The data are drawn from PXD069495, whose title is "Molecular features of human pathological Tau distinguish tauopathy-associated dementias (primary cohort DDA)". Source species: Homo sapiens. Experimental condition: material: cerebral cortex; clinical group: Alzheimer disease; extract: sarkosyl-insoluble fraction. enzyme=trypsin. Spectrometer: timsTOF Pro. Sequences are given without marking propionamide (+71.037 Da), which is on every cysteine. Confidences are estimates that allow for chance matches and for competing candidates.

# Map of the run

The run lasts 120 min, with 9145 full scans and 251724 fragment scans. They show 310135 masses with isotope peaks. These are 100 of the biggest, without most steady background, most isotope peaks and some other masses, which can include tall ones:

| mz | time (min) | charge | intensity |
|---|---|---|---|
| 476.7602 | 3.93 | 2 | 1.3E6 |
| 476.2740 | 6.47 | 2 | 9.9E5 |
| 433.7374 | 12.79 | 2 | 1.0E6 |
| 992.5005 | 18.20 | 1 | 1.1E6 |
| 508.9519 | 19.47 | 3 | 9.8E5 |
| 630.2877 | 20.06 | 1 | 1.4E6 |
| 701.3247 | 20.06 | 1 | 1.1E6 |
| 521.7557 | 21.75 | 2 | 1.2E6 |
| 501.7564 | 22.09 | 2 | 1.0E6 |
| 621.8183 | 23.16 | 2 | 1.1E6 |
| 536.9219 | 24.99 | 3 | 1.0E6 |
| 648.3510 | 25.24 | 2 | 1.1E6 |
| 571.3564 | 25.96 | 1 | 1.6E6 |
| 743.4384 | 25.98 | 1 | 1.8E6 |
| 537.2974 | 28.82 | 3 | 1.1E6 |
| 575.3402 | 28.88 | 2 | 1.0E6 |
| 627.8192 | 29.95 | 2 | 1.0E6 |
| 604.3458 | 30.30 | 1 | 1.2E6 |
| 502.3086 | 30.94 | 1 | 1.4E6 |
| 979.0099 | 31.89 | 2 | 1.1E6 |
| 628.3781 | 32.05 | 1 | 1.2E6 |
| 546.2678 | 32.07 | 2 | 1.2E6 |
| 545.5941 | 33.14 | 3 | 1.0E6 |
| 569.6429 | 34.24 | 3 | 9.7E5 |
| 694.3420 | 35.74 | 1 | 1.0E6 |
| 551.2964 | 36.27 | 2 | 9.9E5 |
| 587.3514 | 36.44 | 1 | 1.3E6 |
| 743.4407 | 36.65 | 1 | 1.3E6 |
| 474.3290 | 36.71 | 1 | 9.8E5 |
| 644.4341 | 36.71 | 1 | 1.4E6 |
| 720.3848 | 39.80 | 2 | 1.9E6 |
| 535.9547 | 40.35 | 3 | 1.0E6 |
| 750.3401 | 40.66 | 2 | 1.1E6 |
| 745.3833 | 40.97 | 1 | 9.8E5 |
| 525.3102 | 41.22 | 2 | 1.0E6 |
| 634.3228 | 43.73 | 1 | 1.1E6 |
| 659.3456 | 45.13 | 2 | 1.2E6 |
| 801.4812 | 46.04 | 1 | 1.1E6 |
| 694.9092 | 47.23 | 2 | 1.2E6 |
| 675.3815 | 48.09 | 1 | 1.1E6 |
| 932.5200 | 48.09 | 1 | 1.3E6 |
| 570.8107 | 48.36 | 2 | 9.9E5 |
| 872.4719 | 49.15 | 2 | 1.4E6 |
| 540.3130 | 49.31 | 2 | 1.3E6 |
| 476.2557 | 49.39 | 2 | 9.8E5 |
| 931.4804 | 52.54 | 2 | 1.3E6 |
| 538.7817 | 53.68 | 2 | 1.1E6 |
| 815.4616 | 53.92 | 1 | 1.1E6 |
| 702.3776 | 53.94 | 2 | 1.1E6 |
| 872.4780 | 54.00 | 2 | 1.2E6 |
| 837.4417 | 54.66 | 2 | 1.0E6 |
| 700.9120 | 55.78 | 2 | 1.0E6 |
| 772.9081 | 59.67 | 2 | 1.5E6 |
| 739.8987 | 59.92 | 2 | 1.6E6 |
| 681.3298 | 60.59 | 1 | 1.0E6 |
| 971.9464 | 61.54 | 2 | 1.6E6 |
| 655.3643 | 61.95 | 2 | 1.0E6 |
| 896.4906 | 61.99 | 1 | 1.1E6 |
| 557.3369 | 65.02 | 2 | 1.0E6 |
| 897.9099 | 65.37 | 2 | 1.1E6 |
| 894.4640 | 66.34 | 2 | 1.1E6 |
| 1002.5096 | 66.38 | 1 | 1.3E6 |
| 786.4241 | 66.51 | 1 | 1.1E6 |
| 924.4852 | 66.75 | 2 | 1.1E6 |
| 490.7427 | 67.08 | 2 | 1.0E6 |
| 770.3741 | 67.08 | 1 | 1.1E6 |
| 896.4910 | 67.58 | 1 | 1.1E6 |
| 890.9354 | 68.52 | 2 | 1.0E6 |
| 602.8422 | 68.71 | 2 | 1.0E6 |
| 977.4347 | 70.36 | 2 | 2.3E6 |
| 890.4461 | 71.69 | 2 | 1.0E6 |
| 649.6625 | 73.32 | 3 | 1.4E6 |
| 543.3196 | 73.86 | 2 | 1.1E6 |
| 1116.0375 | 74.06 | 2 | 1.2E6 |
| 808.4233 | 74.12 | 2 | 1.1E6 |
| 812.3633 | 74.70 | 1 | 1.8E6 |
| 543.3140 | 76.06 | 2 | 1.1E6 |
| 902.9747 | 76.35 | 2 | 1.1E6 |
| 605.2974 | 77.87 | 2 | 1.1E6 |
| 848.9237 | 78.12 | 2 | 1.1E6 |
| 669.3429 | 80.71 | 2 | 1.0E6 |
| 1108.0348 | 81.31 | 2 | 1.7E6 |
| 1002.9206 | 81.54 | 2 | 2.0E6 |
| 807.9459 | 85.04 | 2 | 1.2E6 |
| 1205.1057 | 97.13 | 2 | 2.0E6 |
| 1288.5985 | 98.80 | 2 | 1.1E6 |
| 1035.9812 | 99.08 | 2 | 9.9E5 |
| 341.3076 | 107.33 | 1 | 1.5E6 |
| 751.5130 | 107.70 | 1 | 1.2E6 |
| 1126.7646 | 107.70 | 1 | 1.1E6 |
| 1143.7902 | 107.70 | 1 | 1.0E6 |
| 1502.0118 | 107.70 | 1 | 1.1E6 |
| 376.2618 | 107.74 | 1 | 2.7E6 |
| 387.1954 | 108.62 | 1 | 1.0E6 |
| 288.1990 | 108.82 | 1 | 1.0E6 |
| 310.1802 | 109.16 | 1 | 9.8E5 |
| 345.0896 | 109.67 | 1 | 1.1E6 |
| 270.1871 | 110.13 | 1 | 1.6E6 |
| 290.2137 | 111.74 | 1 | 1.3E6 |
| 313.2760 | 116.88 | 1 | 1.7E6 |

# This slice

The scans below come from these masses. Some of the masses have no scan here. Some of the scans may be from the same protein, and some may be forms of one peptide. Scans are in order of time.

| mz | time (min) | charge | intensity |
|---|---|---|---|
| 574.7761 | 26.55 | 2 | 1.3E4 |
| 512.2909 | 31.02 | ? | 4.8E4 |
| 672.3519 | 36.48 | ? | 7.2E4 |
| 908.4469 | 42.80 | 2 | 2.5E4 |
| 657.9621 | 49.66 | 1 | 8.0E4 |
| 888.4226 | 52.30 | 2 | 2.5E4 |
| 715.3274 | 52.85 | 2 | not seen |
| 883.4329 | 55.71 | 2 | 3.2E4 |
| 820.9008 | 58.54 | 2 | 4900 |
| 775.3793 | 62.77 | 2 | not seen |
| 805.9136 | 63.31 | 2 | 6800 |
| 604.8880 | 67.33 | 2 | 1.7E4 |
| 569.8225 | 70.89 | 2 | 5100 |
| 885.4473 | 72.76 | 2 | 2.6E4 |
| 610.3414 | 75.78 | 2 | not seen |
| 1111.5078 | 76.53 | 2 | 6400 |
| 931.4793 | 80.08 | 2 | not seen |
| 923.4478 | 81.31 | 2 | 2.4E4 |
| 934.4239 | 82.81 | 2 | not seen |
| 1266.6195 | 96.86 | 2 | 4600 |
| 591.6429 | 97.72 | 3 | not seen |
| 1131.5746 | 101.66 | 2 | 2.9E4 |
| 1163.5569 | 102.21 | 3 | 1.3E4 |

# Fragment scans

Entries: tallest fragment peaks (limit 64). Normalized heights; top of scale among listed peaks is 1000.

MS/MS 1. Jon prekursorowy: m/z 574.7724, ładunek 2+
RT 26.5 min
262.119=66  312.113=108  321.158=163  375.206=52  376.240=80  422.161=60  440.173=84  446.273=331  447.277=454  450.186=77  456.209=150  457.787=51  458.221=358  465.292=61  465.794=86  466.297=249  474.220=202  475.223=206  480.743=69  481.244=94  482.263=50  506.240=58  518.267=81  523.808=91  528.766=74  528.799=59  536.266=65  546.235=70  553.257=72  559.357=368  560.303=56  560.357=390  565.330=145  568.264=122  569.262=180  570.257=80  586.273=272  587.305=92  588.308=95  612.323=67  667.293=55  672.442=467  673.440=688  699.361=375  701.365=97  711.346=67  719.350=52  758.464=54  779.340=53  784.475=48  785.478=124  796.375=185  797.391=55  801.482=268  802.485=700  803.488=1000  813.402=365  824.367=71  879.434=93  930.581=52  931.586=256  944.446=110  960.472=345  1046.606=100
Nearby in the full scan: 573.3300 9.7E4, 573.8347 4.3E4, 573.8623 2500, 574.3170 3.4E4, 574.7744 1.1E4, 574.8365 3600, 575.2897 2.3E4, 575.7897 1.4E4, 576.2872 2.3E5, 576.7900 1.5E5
Ion assignments:
mz,ion
321.158,y2
458.221,y3
586.273,y4
699.361,y5
813.402,y6
960.472,y7
480.743,y7(2+)
450.186,b4
568.264,y4-H2O
796.375,y6-NH3
546.235,b5-NH3
375.206,internal FNI
440.173,internal QHC
506.240,internal MFNI
553.257,internal IQHC
Leading candidate: GMFNIQHCK (firm, 99%)
Source protein: Alpha-1-antitrypsin (SERPINA1, P01009)

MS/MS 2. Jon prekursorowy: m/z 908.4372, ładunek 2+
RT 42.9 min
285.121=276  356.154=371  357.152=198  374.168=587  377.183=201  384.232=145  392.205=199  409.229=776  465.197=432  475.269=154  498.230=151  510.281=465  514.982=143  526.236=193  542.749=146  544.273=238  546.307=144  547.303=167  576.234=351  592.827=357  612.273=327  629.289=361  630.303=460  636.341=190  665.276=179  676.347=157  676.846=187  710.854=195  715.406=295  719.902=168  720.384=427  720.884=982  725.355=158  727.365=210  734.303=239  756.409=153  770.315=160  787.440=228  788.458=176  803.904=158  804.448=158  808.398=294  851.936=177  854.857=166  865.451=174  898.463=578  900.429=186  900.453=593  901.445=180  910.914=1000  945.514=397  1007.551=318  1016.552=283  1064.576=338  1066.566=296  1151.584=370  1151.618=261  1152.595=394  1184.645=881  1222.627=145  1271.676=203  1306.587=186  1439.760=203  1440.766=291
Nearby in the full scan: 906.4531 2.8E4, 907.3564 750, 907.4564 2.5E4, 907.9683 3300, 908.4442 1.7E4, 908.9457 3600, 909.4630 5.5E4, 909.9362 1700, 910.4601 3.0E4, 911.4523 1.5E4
Ion assignments:
mz,ion
409.229,y3
510.281,y4
1007.551,y8
1064.576,y9
1151.584,y10
1222.627,y11
676.347,y12(2+)
808.398,y14(2+)
465.197,b4
665.276,b6
1306.587,b12
392.205,y3-NH3
576.234,b5-H2O
734.303,b7-H2O
676.846,y12(2+) 13C
1152.595,y10 13C
Leading candidate: AEYTEASGPCILTPHR (firm, 99%)
Source protein: 2-aminoethanethiol dioxygenase (ADO, Q96SZ5)

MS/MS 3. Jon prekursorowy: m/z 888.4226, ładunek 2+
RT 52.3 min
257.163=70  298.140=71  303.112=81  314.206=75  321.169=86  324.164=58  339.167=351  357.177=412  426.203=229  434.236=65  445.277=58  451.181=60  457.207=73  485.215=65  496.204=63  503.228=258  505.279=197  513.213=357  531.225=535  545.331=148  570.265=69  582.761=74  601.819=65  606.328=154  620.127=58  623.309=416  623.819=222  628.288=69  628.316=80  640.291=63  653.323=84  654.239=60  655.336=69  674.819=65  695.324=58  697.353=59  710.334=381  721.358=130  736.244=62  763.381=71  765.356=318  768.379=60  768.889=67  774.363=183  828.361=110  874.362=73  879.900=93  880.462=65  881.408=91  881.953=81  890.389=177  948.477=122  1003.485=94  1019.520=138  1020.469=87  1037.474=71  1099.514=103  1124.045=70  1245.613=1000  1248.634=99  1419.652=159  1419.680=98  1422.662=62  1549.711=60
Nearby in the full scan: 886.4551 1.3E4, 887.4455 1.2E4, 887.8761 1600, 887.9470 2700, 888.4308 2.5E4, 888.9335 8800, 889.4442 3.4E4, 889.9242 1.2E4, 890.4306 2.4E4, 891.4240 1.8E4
Ion assignments:
mz,ion
434.236,y3
505.279,y4
606.328,y5
721.358,y6
948.477,y8
1019.520,y9
1245.613,y11
623.309,y11(2+)
1419.652,y12
710.334,y12(2+)
774.363,y13(2+)
357.177,b3
531.225,b4
828.361,b7
765.356,y13-H2O(2+)
339.167,b3-H2O
513.213,b4-H2O
1037.474,b9-H2O
503.228,a4
879.900,prec-NH3(2+)
298.140,internal PEA
303.112,internal QC
640.291,internal PEANID
Leading candidate: EVQCPEANIDTALCK (firm, 99%)
Source protein: Protein AHNAK2 (AHNAK2, Q8IVF2)

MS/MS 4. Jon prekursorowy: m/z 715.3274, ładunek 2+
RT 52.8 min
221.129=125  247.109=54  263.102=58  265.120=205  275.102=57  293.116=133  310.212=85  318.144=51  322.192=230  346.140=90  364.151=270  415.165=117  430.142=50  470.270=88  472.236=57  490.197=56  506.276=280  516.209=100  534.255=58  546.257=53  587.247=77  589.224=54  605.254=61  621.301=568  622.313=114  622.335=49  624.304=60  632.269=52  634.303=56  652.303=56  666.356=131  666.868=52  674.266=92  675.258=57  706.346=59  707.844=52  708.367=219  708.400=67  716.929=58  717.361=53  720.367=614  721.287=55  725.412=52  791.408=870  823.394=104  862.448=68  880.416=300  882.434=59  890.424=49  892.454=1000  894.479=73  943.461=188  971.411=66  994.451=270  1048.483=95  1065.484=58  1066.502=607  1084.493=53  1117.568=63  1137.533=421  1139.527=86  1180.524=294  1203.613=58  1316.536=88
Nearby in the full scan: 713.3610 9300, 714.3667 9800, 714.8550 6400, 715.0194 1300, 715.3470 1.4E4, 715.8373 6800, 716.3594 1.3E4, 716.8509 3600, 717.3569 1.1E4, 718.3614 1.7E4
Ion assignments:
mz,ion
506.276,y4
621.301,y5
720.367,y6
791.408,y7
892.454,y8
1066.502,y9
1137.533,y10
293.116,b2
364.151,b3
1048.483,y9-H2O
275.102,b2-H2O
346.140,b3-H2O
265.120,a2
Leading candidate: EYACTAVDMISR (firm, 99%)
Source protein: Glycerol-3-phosphate dehydrogenase, mitochondrial (GPD2, P43304)

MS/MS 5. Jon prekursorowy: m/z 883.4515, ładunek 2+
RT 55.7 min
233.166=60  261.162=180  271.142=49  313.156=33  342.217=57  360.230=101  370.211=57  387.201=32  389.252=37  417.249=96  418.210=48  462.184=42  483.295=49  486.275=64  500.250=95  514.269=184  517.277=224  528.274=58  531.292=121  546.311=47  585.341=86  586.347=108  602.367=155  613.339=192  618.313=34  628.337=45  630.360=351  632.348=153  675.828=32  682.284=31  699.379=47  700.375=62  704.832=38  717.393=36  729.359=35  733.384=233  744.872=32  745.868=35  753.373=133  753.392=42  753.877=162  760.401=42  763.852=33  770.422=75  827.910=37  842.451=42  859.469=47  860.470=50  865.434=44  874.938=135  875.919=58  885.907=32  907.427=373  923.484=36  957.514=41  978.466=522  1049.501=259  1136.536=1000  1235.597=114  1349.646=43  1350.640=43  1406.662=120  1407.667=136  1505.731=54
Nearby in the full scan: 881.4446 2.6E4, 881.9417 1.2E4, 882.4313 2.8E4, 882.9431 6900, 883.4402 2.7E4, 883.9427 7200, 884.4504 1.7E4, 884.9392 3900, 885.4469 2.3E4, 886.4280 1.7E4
Ion assignments:
mz,ion
632.348,y5
733.384,y6
907.427,y7
978.466,y8
1049.501,y9
1136.536,y10
1235.597,y11
618.313,y11(2+)
1406.662,y13
1505.731,y14
753.373,y14(2+)
261.162,b2
360.230,b3
417.249,b4
531.292,b5
630.360,b6
717.393,b7
859.469,b9
1349.646,b13
528.274,y4-NH3
744.872,y14-NH3(2+)
342.217,b3-H2O
514.269,b5-NH3
613.339,b6-NH3
699.379,b7-H2O
700.375,b7-NH3
770.422,b8-H2O
842.451,b9-NH3
233.166,a2
389.252,a4
602.367,a6
874.938,prec-NH3(2+)
271.142,internal VGN
370.211,internal VGNV
418.210,internal FVGN
753.877,y14(2+) 13C
860.470,b9 13C
1350.640,b13 13C
1407.667,y13 13C
Leading candidate: IFVGNVSAACTSQELR (firm, 99%)
Source protein: RNA-binding protein 14 (RBM14, Q96PK6)

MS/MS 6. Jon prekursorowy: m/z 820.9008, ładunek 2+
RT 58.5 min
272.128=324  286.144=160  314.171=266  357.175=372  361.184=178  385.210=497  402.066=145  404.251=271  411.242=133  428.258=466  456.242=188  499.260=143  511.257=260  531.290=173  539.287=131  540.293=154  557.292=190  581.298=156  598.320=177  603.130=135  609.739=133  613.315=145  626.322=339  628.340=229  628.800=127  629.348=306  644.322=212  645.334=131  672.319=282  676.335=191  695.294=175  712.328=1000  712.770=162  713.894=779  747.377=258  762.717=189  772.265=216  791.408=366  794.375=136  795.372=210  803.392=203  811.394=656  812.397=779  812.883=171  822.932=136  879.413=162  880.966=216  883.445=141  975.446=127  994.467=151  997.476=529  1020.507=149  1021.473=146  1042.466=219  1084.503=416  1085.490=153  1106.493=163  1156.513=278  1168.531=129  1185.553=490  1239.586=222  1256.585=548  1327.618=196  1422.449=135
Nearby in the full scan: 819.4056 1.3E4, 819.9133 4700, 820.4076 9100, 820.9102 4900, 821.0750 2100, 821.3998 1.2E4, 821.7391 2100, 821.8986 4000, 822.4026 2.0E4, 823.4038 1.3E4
Ion assignments:
mz,ion
511.257,y4
712.328,y6
811.394,y7
997.476,y8
1084.503,y9
1185.553,y10
1256.585,y11
628.800,y11(2+)
272.128,b3
385.210,b4
456.242,b5
557.292,b6
644.322,b7
695.294,y6-NH3
794.375,y7-NH3
1168.531,y10-NH3
1239.586,y11-NH3
676.335,y12-H2O(2+)
539.287,b6-H2O
626.322,b7-H2O
812.397,prec-NH3(2+)
357.175,internal DGLA
Leading candidate: VDGLATSWVNSSNYK (firm, 99%)
Source protein: CLIP-associating protein 1 (CLASP1, Q7Z460)

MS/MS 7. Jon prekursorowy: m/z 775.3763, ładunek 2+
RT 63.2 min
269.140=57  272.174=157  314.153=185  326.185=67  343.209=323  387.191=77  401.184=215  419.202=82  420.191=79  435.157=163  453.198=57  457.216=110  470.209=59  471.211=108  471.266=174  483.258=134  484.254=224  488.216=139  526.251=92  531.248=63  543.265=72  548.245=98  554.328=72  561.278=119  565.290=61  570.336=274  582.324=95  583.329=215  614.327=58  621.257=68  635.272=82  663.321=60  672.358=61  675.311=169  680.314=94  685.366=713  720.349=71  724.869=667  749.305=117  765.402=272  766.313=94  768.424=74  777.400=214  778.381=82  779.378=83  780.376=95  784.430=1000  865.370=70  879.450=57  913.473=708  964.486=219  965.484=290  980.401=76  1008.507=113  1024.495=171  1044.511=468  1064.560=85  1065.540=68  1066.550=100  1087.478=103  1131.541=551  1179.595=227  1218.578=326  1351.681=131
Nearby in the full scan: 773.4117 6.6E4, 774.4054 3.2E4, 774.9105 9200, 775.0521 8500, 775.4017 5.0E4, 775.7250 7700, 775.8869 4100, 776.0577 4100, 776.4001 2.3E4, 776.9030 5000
Ion assignments:
mz,ion
272.174,y2
343.209,y3
471.266,y4
570.336,y5
685.366,y6
784.430,y7
913.473,y8
1044.511,y9
1131.541,y10
1218.578,y11
419.202,b4
766.313,b7
865.370,b8
980.401,b9
326.185,y3-NH3
314.153,b3-H2O
401.184,b4-H2O
488.216,b5-H2O
435.157,internal SSME
Leading candidate: MSLSSMEVDVQAPR (firm, 99%)
Source protein: Protein AHNAK2 (AHNAK2, Q8IVF2)

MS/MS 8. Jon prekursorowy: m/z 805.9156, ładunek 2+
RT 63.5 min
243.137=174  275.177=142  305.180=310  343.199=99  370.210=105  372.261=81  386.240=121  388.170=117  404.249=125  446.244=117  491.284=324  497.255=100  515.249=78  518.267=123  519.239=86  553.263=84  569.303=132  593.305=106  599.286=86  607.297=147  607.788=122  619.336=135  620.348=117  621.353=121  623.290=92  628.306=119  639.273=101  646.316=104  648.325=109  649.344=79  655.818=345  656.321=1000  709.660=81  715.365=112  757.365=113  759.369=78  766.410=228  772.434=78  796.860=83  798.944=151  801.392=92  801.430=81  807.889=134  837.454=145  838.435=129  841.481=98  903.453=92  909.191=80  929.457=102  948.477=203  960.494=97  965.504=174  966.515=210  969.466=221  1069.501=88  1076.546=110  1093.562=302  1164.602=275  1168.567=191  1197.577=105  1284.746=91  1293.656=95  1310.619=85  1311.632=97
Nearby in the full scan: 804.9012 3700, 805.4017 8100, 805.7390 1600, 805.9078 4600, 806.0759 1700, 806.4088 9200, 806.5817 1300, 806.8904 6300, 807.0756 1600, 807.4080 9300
Ion assignments:
mz,ion
305.180,y3
404.249,y4
491.284,y5
619.336,y6
766.410,y7
837.454,y8
965.504,y9
1093.562,y10
1164.602,y11
1293.656,y12
518.267,b5
646.316,b6
386.240,y4-H2O
948.477,y9-NH3
1076.546,y10-NH3
628.306,b6-H2O
757.365,b7-NH3
966.515,y9 13C
Leading candidate: GFLEAQQAFQSVGTK (firm, 99%)
Source protein: Bifunctional glutamate/proline--tRNA ligase (EPRS1, P07814)

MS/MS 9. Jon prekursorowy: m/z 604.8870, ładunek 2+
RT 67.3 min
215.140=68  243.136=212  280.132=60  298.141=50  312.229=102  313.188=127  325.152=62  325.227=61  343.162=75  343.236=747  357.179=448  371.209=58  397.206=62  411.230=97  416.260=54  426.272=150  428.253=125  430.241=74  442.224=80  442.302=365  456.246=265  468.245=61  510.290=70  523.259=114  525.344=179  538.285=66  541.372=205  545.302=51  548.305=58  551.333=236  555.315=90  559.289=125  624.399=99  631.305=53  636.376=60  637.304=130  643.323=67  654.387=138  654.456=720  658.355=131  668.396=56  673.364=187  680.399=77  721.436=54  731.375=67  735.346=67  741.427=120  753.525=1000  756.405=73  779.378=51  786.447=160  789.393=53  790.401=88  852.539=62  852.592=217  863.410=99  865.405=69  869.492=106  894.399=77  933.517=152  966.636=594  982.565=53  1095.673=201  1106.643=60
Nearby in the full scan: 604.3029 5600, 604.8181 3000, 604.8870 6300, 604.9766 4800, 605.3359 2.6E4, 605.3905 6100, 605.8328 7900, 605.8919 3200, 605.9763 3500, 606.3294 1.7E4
Ion assignments:
mz,ion
343.236,y3
442.302,y4
541.372,y5
654.456,y6
753.525,y7
852.592,y8
966.636,y9
1095.673,y10
243.136,b2
357.179,b3
456.246,b4
555.315,b5
668.396,b6
325.227,y3-H2O
538.285,b5-NH3
215.140,a2
428.253,a4
312.229,internal VVL
313.188,internal NVV
325.152,internal ENV-H2O
343.162,internal ENV
426.272,internal NVVL
Leading candidate: IENVVLVVPVK (firm, 99%)
Source protein: Xaa-Pro aminopeptidase 1 (XPNPEP1, Q9NQW7)

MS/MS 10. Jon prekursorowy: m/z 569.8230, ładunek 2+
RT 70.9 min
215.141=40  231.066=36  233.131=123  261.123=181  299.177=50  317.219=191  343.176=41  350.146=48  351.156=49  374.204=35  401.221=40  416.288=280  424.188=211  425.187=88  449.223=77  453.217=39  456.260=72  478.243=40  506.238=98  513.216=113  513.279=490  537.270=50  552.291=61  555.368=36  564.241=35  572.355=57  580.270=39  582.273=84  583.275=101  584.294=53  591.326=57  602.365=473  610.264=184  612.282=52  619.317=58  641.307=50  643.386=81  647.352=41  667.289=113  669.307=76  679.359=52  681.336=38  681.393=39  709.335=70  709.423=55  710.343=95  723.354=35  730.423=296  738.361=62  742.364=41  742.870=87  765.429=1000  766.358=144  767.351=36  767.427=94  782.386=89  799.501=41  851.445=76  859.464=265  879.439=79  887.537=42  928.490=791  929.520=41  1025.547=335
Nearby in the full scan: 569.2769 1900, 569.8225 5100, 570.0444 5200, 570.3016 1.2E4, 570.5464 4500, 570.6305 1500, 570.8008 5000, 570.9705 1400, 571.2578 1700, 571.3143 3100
Ion assignments:
mz,ion
317.219,y3
416.288,y4
602.365,y5
765.429,y6
928.490,y7
1025.547,y8
513.279,y8(2+)
374.204,b3
537.270,b4
723.354,b5
879.439,b7
851.445,a7
261.123,internal PY
343.176,internal WVG
424.188,internal PYY
456.260,internal WVGI
506.238,internal YWVG
513.216,internal YYW
610.264,internal PYYW
612.282,internal YYWV
709.335,internal PYYWV
766.358,internal PYYWVG
Leading candidate: LPYYWVGIK (firm, 99%)
Source protein: Glycerol-3-phosphate dehydrogenase, mitochondrial (GPD2, P43304)

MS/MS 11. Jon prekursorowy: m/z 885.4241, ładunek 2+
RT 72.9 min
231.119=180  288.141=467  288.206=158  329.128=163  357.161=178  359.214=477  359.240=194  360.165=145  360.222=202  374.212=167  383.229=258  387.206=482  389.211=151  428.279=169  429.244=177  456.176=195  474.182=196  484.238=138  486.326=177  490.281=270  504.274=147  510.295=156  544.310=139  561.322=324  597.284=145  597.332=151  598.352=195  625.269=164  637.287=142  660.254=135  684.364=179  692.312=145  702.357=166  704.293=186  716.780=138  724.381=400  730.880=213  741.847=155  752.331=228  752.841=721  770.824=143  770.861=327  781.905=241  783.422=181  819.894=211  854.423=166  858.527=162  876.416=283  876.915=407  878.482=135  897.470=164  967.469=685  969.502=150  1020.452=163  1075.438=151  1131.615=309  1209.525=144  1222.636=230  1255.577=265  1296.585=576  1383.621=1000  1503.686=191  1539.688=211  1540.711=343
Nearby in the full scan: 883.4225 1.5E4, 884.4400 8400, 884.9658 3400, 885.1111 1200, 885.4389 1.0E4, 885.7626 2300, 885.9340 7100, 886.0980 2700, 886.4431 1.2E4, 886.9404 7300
Ion assignments:
mz,ion
288.206,y2
359.240,y3
490.281,y4
561.322,y5
724.381,y6
967.469,y8
484.238,y8(2+)
1296.585,y11
1383.621,y12
692.312,y12(2+)
741.847,y13(2+)
819.894,y15(2+)
231.119,b2
288.141,b3
387.206,b4
704.293,b7
1209.525,b11
359.214,a4
876.416,prec-H2O(2+)
876.915,prec-H2O(2+) 13C
Leading candidate: MVGVSDDVNEYAMALR (firm, 99%)
Source protein: E3 ubiquitin-protein ligase RNF123 (RNF123, Q5XPI4)
Probably co-isolated: TVSLLDENNVSSYLSK [z=2] - y4 510.295, y7 783.422, y8 897.470, y11 1255.577

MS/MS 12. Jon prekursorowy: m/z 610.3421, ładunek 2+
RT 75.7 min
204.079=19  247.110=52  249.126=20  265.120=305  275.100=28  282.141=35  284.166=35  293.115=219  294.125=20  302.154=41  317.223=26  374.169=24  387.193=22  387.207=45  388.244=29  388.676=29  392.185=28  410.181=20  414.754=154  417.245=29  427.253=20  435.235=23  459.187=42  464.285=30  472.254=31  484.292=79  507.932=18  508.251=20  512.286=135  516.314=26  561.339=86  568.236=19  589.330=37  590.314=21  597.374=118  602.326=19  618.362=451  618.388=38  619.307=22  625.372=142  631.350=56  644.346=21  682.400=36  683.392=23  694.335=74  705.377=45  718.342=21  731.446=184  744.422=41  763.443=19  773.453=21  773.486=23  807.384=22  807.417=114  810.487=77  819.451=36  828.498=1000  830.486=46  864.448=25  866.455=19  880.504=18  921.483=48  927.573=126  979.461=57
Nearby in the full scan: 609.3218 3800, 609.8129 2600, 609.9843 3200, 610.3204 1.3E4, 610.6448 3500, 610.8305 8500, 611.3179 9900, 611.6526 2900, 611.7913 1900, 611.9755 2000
Ion assignments:
mz,ion
317.223,y3
464.285,y4
561.339,y5
618.362,y6
731.446,y7
828.498,y8
414.754,y8(2+)
927.573,y9
293.115,b2
392.185,b3
602.326,b5
275.100,b2-H2O
374.169,b3-H2O
265.120,a2
512.286,internal PLGPF
625.372,internal PLGPFL
Leading candidate: EYVPLGPFLGK (firm, 99%)
Source protein: Fumarylacetoacetase (FAH, P16930)

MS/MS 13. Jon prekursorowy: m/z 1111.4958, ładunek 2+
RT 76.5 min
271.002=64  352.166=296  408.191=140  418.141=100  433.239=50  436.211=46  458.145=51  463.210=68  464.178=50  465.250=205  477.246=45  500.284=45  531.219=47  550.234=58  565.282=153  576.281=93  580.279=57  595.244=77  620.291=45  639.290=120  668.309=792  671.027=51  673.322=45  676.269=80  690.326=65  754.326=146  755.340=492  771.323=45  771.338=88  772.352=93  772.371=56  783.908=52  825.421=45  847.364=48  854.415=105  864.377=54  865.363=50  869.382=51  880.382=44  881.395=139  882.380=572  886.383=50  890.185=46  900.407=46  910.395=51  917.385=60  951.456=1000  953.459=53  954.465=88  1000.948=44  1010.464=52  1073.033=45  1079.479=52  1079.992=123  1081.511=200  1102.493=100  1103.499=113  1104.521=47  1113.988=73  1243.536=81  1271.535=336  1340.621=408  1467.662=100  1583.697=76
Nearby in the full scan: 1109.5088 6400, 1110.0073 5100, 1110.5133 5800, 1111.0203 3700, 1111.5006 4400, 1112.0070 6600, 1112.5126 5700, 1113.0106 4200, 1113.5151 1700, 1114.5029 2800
Ion assignments:
mz,ion
408.191,y3
668.309,y5
755.340,y6
854.415,y7
951.456,y8
1340.621,y11
1583.697,y13
352.166,b3
465.250,b4
639.290,b5
754.326,b6
882.380,b7
1271.535,b10
1467.662,b12
1000.948,y16-NH3(2+)
864.377,b7-H2O
865.363,b7-NH3
1102.493,prec-H2O(2+)
418.141,internal CDQ
531.219,internal ICDQ
550.234,internal FICD
673.322,internal PYEPVS
Leading candidate: GFFICDQPYEPVSPYSCK (firm, 99%)
Source protein: Bifunctional glutamate/proline--tRNA ligase (EPRS1, P07814)

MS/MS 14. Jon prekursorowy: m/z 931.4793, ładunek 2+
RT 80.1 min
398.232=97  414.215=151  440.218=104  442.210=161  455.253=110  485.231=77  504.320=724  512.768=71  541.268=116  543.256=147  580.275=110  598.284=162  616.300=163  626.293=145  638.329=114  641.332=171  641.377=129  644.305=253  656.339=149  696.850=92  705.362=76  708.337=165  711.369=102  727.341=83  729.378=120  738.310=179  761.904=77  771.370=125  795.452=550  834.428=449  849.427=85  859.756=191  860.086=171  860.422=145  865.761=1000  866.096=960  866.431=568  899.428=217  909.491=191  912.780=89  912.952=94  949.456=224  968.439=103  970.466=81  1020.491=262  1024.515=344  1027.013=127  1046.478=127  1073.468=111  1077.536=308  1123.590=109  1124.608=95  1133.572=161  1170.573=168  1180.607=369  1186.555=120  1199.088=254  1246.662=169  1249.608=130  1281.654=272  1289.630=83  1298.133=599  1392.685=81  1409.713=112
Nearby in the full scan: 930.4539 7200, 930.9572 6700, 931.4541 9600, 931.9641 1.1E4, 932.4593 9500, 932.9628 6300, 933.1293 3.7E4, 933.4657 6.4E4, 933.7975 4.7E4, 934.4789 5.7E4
Ion assignments:
mz,ion
834.428,y6
949.456,y7
1020.491,y8
1133.572,y9
1246.662,y10
616.300,b6
729.378,b7
598.284,b6-H2O
711.369,b7-H2O
Leading candidate: EQATSVLLADPCFQLR (good, 90%)
Source protein: E3 ubiquitin-protein ligase RNF123 (RNF123, Q5XPI4)

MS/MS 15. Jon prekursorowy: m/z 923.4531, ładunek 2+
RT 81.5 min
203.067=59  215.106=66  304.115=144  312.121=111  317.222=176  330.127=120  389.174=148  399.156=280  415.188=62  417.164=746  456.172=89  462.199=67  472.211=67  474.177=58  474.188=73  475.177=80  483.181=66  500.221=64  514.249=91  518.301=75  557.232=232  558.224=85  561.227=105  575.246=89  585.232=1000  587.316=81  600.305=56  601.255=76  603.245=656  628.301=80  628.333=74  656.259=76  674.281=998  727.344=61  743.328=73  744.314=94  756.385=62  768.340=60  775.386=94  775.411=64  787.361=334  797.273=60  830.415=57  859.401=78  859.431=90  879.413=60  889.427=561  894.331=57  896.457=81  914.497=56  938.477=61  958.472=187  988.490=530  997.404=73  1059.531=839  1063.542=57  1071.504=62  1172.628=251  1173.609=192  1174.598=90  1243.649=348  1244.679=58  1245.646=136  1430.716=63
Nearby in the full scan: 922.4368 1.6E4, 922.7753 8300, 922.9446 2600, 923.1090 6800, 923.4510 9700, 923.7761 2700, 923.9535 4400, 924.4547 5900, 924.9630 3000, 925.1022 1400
Ion assignments:
mz,ion
317.222,y3
889.427,y8
988.490,y9
1059.531,y10
1172.628,y11
1243.649,y12
215.106,b2
330.127,b3
417.164,b4
603.245,b5
674.281,b6
787.361,b7
628.333,y6-NH3
756.385,y7-H2O
312.121,b3-H2O
399.156,b4-H2O
585.232,b5-H2O
656.259,b6-H2O
575.246,a5
203.067,internal DS
304.115,internal TDS
Leading candidate: [Acetyl]-ATDSWALAVDEQEAAVK (firm, 99%)
Source protein: ATP-dependent RNA helicase DDX19A (DDX19A, Q9NUU7)

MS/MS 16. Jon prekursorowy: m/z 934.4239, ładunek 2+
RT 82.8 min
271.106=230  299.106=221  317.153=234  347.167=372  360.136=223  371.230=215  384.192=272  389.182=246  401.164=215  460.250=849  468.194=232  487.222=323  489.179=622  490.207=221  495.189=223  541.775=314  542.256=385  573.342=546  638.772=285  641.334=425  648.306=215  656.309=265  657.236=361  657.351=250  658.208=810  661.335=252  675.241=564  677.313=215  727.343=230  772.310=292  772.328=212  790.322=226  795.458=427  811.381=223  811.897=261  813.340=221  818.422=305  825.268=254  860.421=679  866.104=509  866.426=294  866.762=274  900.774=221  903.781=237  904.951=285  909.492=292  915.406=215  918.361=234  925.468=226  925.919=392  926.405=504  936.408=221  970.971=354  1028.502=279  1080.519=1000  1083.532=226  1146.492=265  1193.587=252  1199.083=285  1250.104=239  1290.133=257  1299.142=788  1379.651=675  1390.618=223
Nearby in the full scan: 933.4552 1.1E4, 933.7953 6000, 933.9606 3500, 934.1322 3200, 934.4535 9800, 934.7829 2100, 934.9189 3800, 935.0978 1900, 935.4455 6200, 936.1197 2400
Ion assignments:
mz,ion
347.167,y3
460.250,y4
573.342,y5
818.422,y7
1080.519,y9
1193.587,y10
1379.651,y12
811.381,y14(2+)
489.179,b4
675.241,b6
657.236,b6-H2O
658.208,b6-NH3
918.361,b8-NH3
925.919,prec-NH3(2+)
Leading candidate: DMNQGELFDCALLGDR (firm, 99%)
Source protein: Deubiquitinating protein VCPIP1 (VCPIP1, Q96JH7)

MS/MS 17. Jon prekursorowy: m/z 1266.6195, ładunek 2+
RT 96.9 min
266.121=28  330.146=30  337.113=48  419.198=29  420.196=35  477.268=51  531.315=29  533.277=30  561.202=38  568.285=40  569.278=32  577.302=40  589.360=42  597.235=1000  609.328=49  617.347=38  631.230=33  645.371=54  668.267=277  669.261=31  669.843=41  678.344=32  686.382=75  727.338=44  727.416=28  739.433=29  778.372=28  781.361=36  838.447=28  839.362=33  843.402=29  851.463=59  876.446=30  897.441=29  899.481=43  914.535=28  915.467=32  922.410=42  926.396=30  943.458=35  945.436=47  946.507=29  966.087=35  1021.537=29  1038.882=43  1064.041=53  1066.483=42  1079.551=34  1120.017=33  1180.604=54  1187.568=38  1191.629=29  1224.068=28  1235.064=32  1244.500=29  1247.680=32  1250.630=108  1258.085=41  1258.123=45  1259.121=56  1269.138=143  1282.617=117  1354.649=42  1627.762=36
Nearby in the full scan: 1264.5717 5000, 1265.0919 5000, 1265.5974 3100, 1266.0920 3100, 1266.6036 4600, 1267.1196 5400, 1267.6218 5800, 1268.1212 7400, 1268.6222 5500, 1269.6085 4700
Ion assignments:
mz,ion
337.113,y3
597.235,y5
668.267,y6
781.361,y7
1282.617,y11
477.268,b4
1250.630,b13
926.396,y8-H2O
645.371,b6-H2O
1258.123,prec-NH3(2+)
Leading candidate: YTIVVSATASDAAPLQYLAPYSGC (fair, 75%)
Source protein: ATP synthase F(1) complex subunit alpha, mitochondrial (ATP5F1A, P25705), if the peptide is right

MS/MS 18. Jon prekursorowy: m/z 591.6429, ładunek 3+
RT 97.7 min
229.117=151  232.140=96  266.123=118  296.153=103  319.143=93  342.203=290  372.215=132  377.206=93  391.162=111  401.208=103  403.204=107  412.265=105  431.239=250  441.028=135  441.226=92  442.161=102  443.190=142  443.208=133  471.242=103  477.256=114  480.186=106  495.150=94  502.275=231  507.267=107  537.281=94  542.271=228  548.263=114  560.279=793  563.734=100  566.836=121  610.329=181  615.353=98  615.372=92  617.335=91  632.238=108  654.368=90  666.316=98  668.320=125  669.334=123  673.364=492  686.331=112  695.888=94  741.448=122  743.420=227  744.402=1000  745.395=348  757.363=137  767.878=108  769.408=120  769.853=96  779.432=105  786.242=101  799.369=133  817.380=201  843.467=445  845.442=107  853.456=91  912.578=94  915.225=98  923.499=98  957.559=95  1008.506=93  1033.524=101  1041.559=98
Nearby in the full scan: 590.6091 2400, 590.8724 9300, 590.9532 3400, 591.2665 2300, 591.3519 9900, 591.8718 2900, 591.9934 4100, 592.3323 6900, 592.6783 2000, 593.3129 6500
Ion assignments:
mz,ion
232.140,y2
431.239,y4
560.279,y5
673.364,y6
744.402,y7
843.467,y8
229.117,b2
342.203,b3
471.242,b4
686.331,b6
817.380,b7
542.271,y5-H2O
668.320,b6-H2O
799.369,b7-H2O
Leading candidate: DLIEQSMLVALEQAGR (firm, 99%)
Source protein: OTU domain-containing protein 7B (OTUD7B, Q6GQQ9)

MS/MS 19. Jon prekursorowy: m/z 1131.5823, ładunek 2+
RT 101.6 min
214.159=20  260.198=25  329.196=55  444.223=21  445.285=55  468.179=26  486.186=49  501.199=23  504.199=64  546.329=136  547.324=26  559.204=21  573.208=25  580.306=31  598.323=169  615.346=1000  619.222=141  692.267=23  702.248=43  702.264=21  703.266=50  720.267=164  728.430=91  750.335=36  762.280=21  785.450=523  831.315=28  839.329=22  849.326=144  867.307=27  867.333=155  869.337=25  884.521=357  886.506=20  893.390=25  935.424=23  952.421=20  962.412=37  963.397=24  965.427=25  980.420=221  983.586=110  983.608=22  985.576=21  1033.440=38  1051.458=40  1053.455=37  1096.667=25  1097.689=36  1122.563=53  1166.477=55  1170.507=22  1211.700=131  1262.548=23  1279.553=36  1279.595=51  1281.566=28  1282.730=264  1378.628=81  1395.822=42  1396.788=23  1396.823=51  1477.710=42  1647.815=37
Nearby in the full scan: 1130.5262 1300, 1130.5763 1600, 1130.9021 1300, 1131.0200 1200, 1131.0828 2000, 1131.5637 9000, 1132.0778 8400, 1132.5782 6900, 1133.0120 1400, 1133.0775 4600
Ion assignments:
mz,ion
886.506,y8
983.586,y9
1396.788,y13
980.420,b9
962.412,b9-H2O
1122.563,prec-NH3(2+)
Leading candidate: MSLSSMEVDVQAPRAKLDGAR at M+1 (speculative, 30%); alternatively MSLSSMEVDVQ[Deamidated]APRAKLDGAR (speculative, 25%)
The 1 Da shift has two readings: isotope or deamidation.
Source protein: Protein AHNAK2 (AHNAK2, Q8IVF2), if the peptide is right

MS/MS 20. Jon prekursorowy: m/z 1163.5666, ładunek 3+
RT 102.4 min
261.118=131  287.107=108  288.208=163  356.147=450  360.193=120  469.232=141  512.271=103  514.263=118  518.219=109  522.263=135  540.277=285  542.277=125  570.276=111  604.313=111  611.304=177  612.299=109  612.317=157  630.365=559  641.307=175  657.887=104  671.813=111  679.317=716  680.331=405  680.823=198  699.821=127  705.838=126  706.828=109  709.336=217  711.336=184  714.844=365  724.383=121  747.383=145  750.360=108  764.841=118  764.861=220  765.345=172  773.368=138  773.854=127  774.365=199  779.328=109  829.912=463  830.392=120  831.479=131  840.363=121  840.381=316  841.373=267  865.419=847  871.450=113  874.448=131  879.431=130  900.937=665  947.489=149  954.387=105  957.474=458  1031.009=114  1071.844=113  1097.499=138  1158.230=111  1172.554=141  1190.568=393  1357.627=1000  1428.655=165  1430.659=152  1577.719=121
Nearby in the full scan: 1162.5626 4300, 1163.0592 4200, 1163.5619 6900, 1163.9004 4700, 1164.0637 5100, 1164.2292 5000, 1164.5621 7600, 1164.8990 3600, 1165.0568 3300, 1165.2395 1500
Ion assignments:
mz,ion
709.336,y6
840.381,y7
1097.499,y10
1357.627,y12
679.317,y12(2+)
1428.655,y13
714.844,y13(2+)
630.365,b6
1190.568,b12
360.193,y3-NH3
705.838,y13-H2O(2+)
514.263,b5-NH3
1172.554,b12-H2O
356.147,internal PEE
469.232,internal PEEL
611.304,internal PEELAA
Leading candidate: IFVGNVDGADTTPEELAALFAPYGTVMSCAVMK (tentative, 60%)
Source protein: RNA-binding protein 14 (RBM14, Q96PK6), if the peptide is right

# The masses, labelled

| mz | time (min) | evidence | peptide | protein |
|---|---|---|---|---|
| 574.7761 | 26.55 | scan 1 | GMFNIQHCK | SERPINA1 |
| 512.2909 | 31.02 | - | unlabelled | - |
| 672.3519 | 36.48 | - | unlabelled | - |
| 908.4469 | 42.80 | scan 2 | AEYTEASGPCILTPHR | ADO |
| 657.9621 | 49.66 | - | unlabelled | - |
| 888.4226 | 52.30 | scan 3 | EVQCPEANIDTALCK | AHNAK2 |
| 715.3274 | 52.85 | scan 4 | EYACTAVDMISR | GPD2 |
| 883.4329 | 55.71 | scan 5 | IFVGNVSAACTSQELR | RBM14 |
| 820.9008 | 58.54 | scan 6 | VDGLATSWVNSSNYK | CLASP1 |
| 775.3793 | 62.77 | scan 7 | MSLSSMEVDVQAPR | AHNAK2 |
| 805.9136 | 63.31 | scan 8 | GFLEAQQAFQSVGTK | EPRS1 |
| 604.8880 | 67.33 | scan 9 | IENVVLVVPVK | XPNPEP1 |
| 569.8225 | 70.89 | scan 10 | LPYYWVGIK | GPD2 |
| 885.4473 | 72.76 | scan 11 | MVGVSDDVNEYAMALR | RNF123 |
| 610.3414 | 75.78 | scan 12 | EYVPLGPFLGK | FAH |
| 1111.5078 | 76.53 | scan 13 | GFFICDQPYEPVSPYSCK | EPRS1 |
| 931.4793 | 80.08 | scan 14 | EQATSVLLADPCFQLR | RNF123 |
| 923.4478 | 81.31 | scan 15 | [Acetyl]-ATDSWALAVDEQEAAVK | DDX19A |
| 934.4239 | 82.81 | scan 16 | DMNQGELFDCALLGDR | VCPIP1 |
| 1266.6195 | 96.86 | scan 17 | YTIVVSATASDAAPLQYLAPYSGC (uncertain) | ATP5F1A, if the peptide is right |
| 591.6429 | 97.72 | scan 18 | DLIEQSMLVALEQAGR | OTUD7B |
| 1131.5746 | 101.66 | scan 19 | MSLSSMEVDVQAPRAKLDGAR at M+1 (only a guess) | AHNAK2, if the peptide is right |
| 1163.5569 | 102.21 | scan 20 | IFVGNVDGADTTPEELAALFAPYGTVMSCAVMK (uncertain) | RBM14, if the peptide is right |

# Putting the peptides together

- Scans 3 and 7: 2 peptides of Protein AHNAK2 (AHNAK2, Q8IVF2). These scans cover residues 794-807 and 5412-5426 of its 5795 residues. Scan 19 may belong here too.
- Scans 4 and 10: 2 peptides of Glycerol-3-phosphate dehydrogenase, mitochondrial (GPD2, P43304). These scans cover residues 170-178 and 543-554 of its 727 residues.
- Scans 8 and 13: 2 peptides of Bifunctional glutamate/proline--tRNA ligase (EPRS1, P07814). These scans cover residues 152-166 and 676-693 of its 1512 residues.
- Scans 11 and 14: 2 peptides of E3 ubiquitin-protein ligase RNF123 (RNF123, Q5XPI4). These scans cover residues 769-784 and 1169-1184 of its 1314 residues.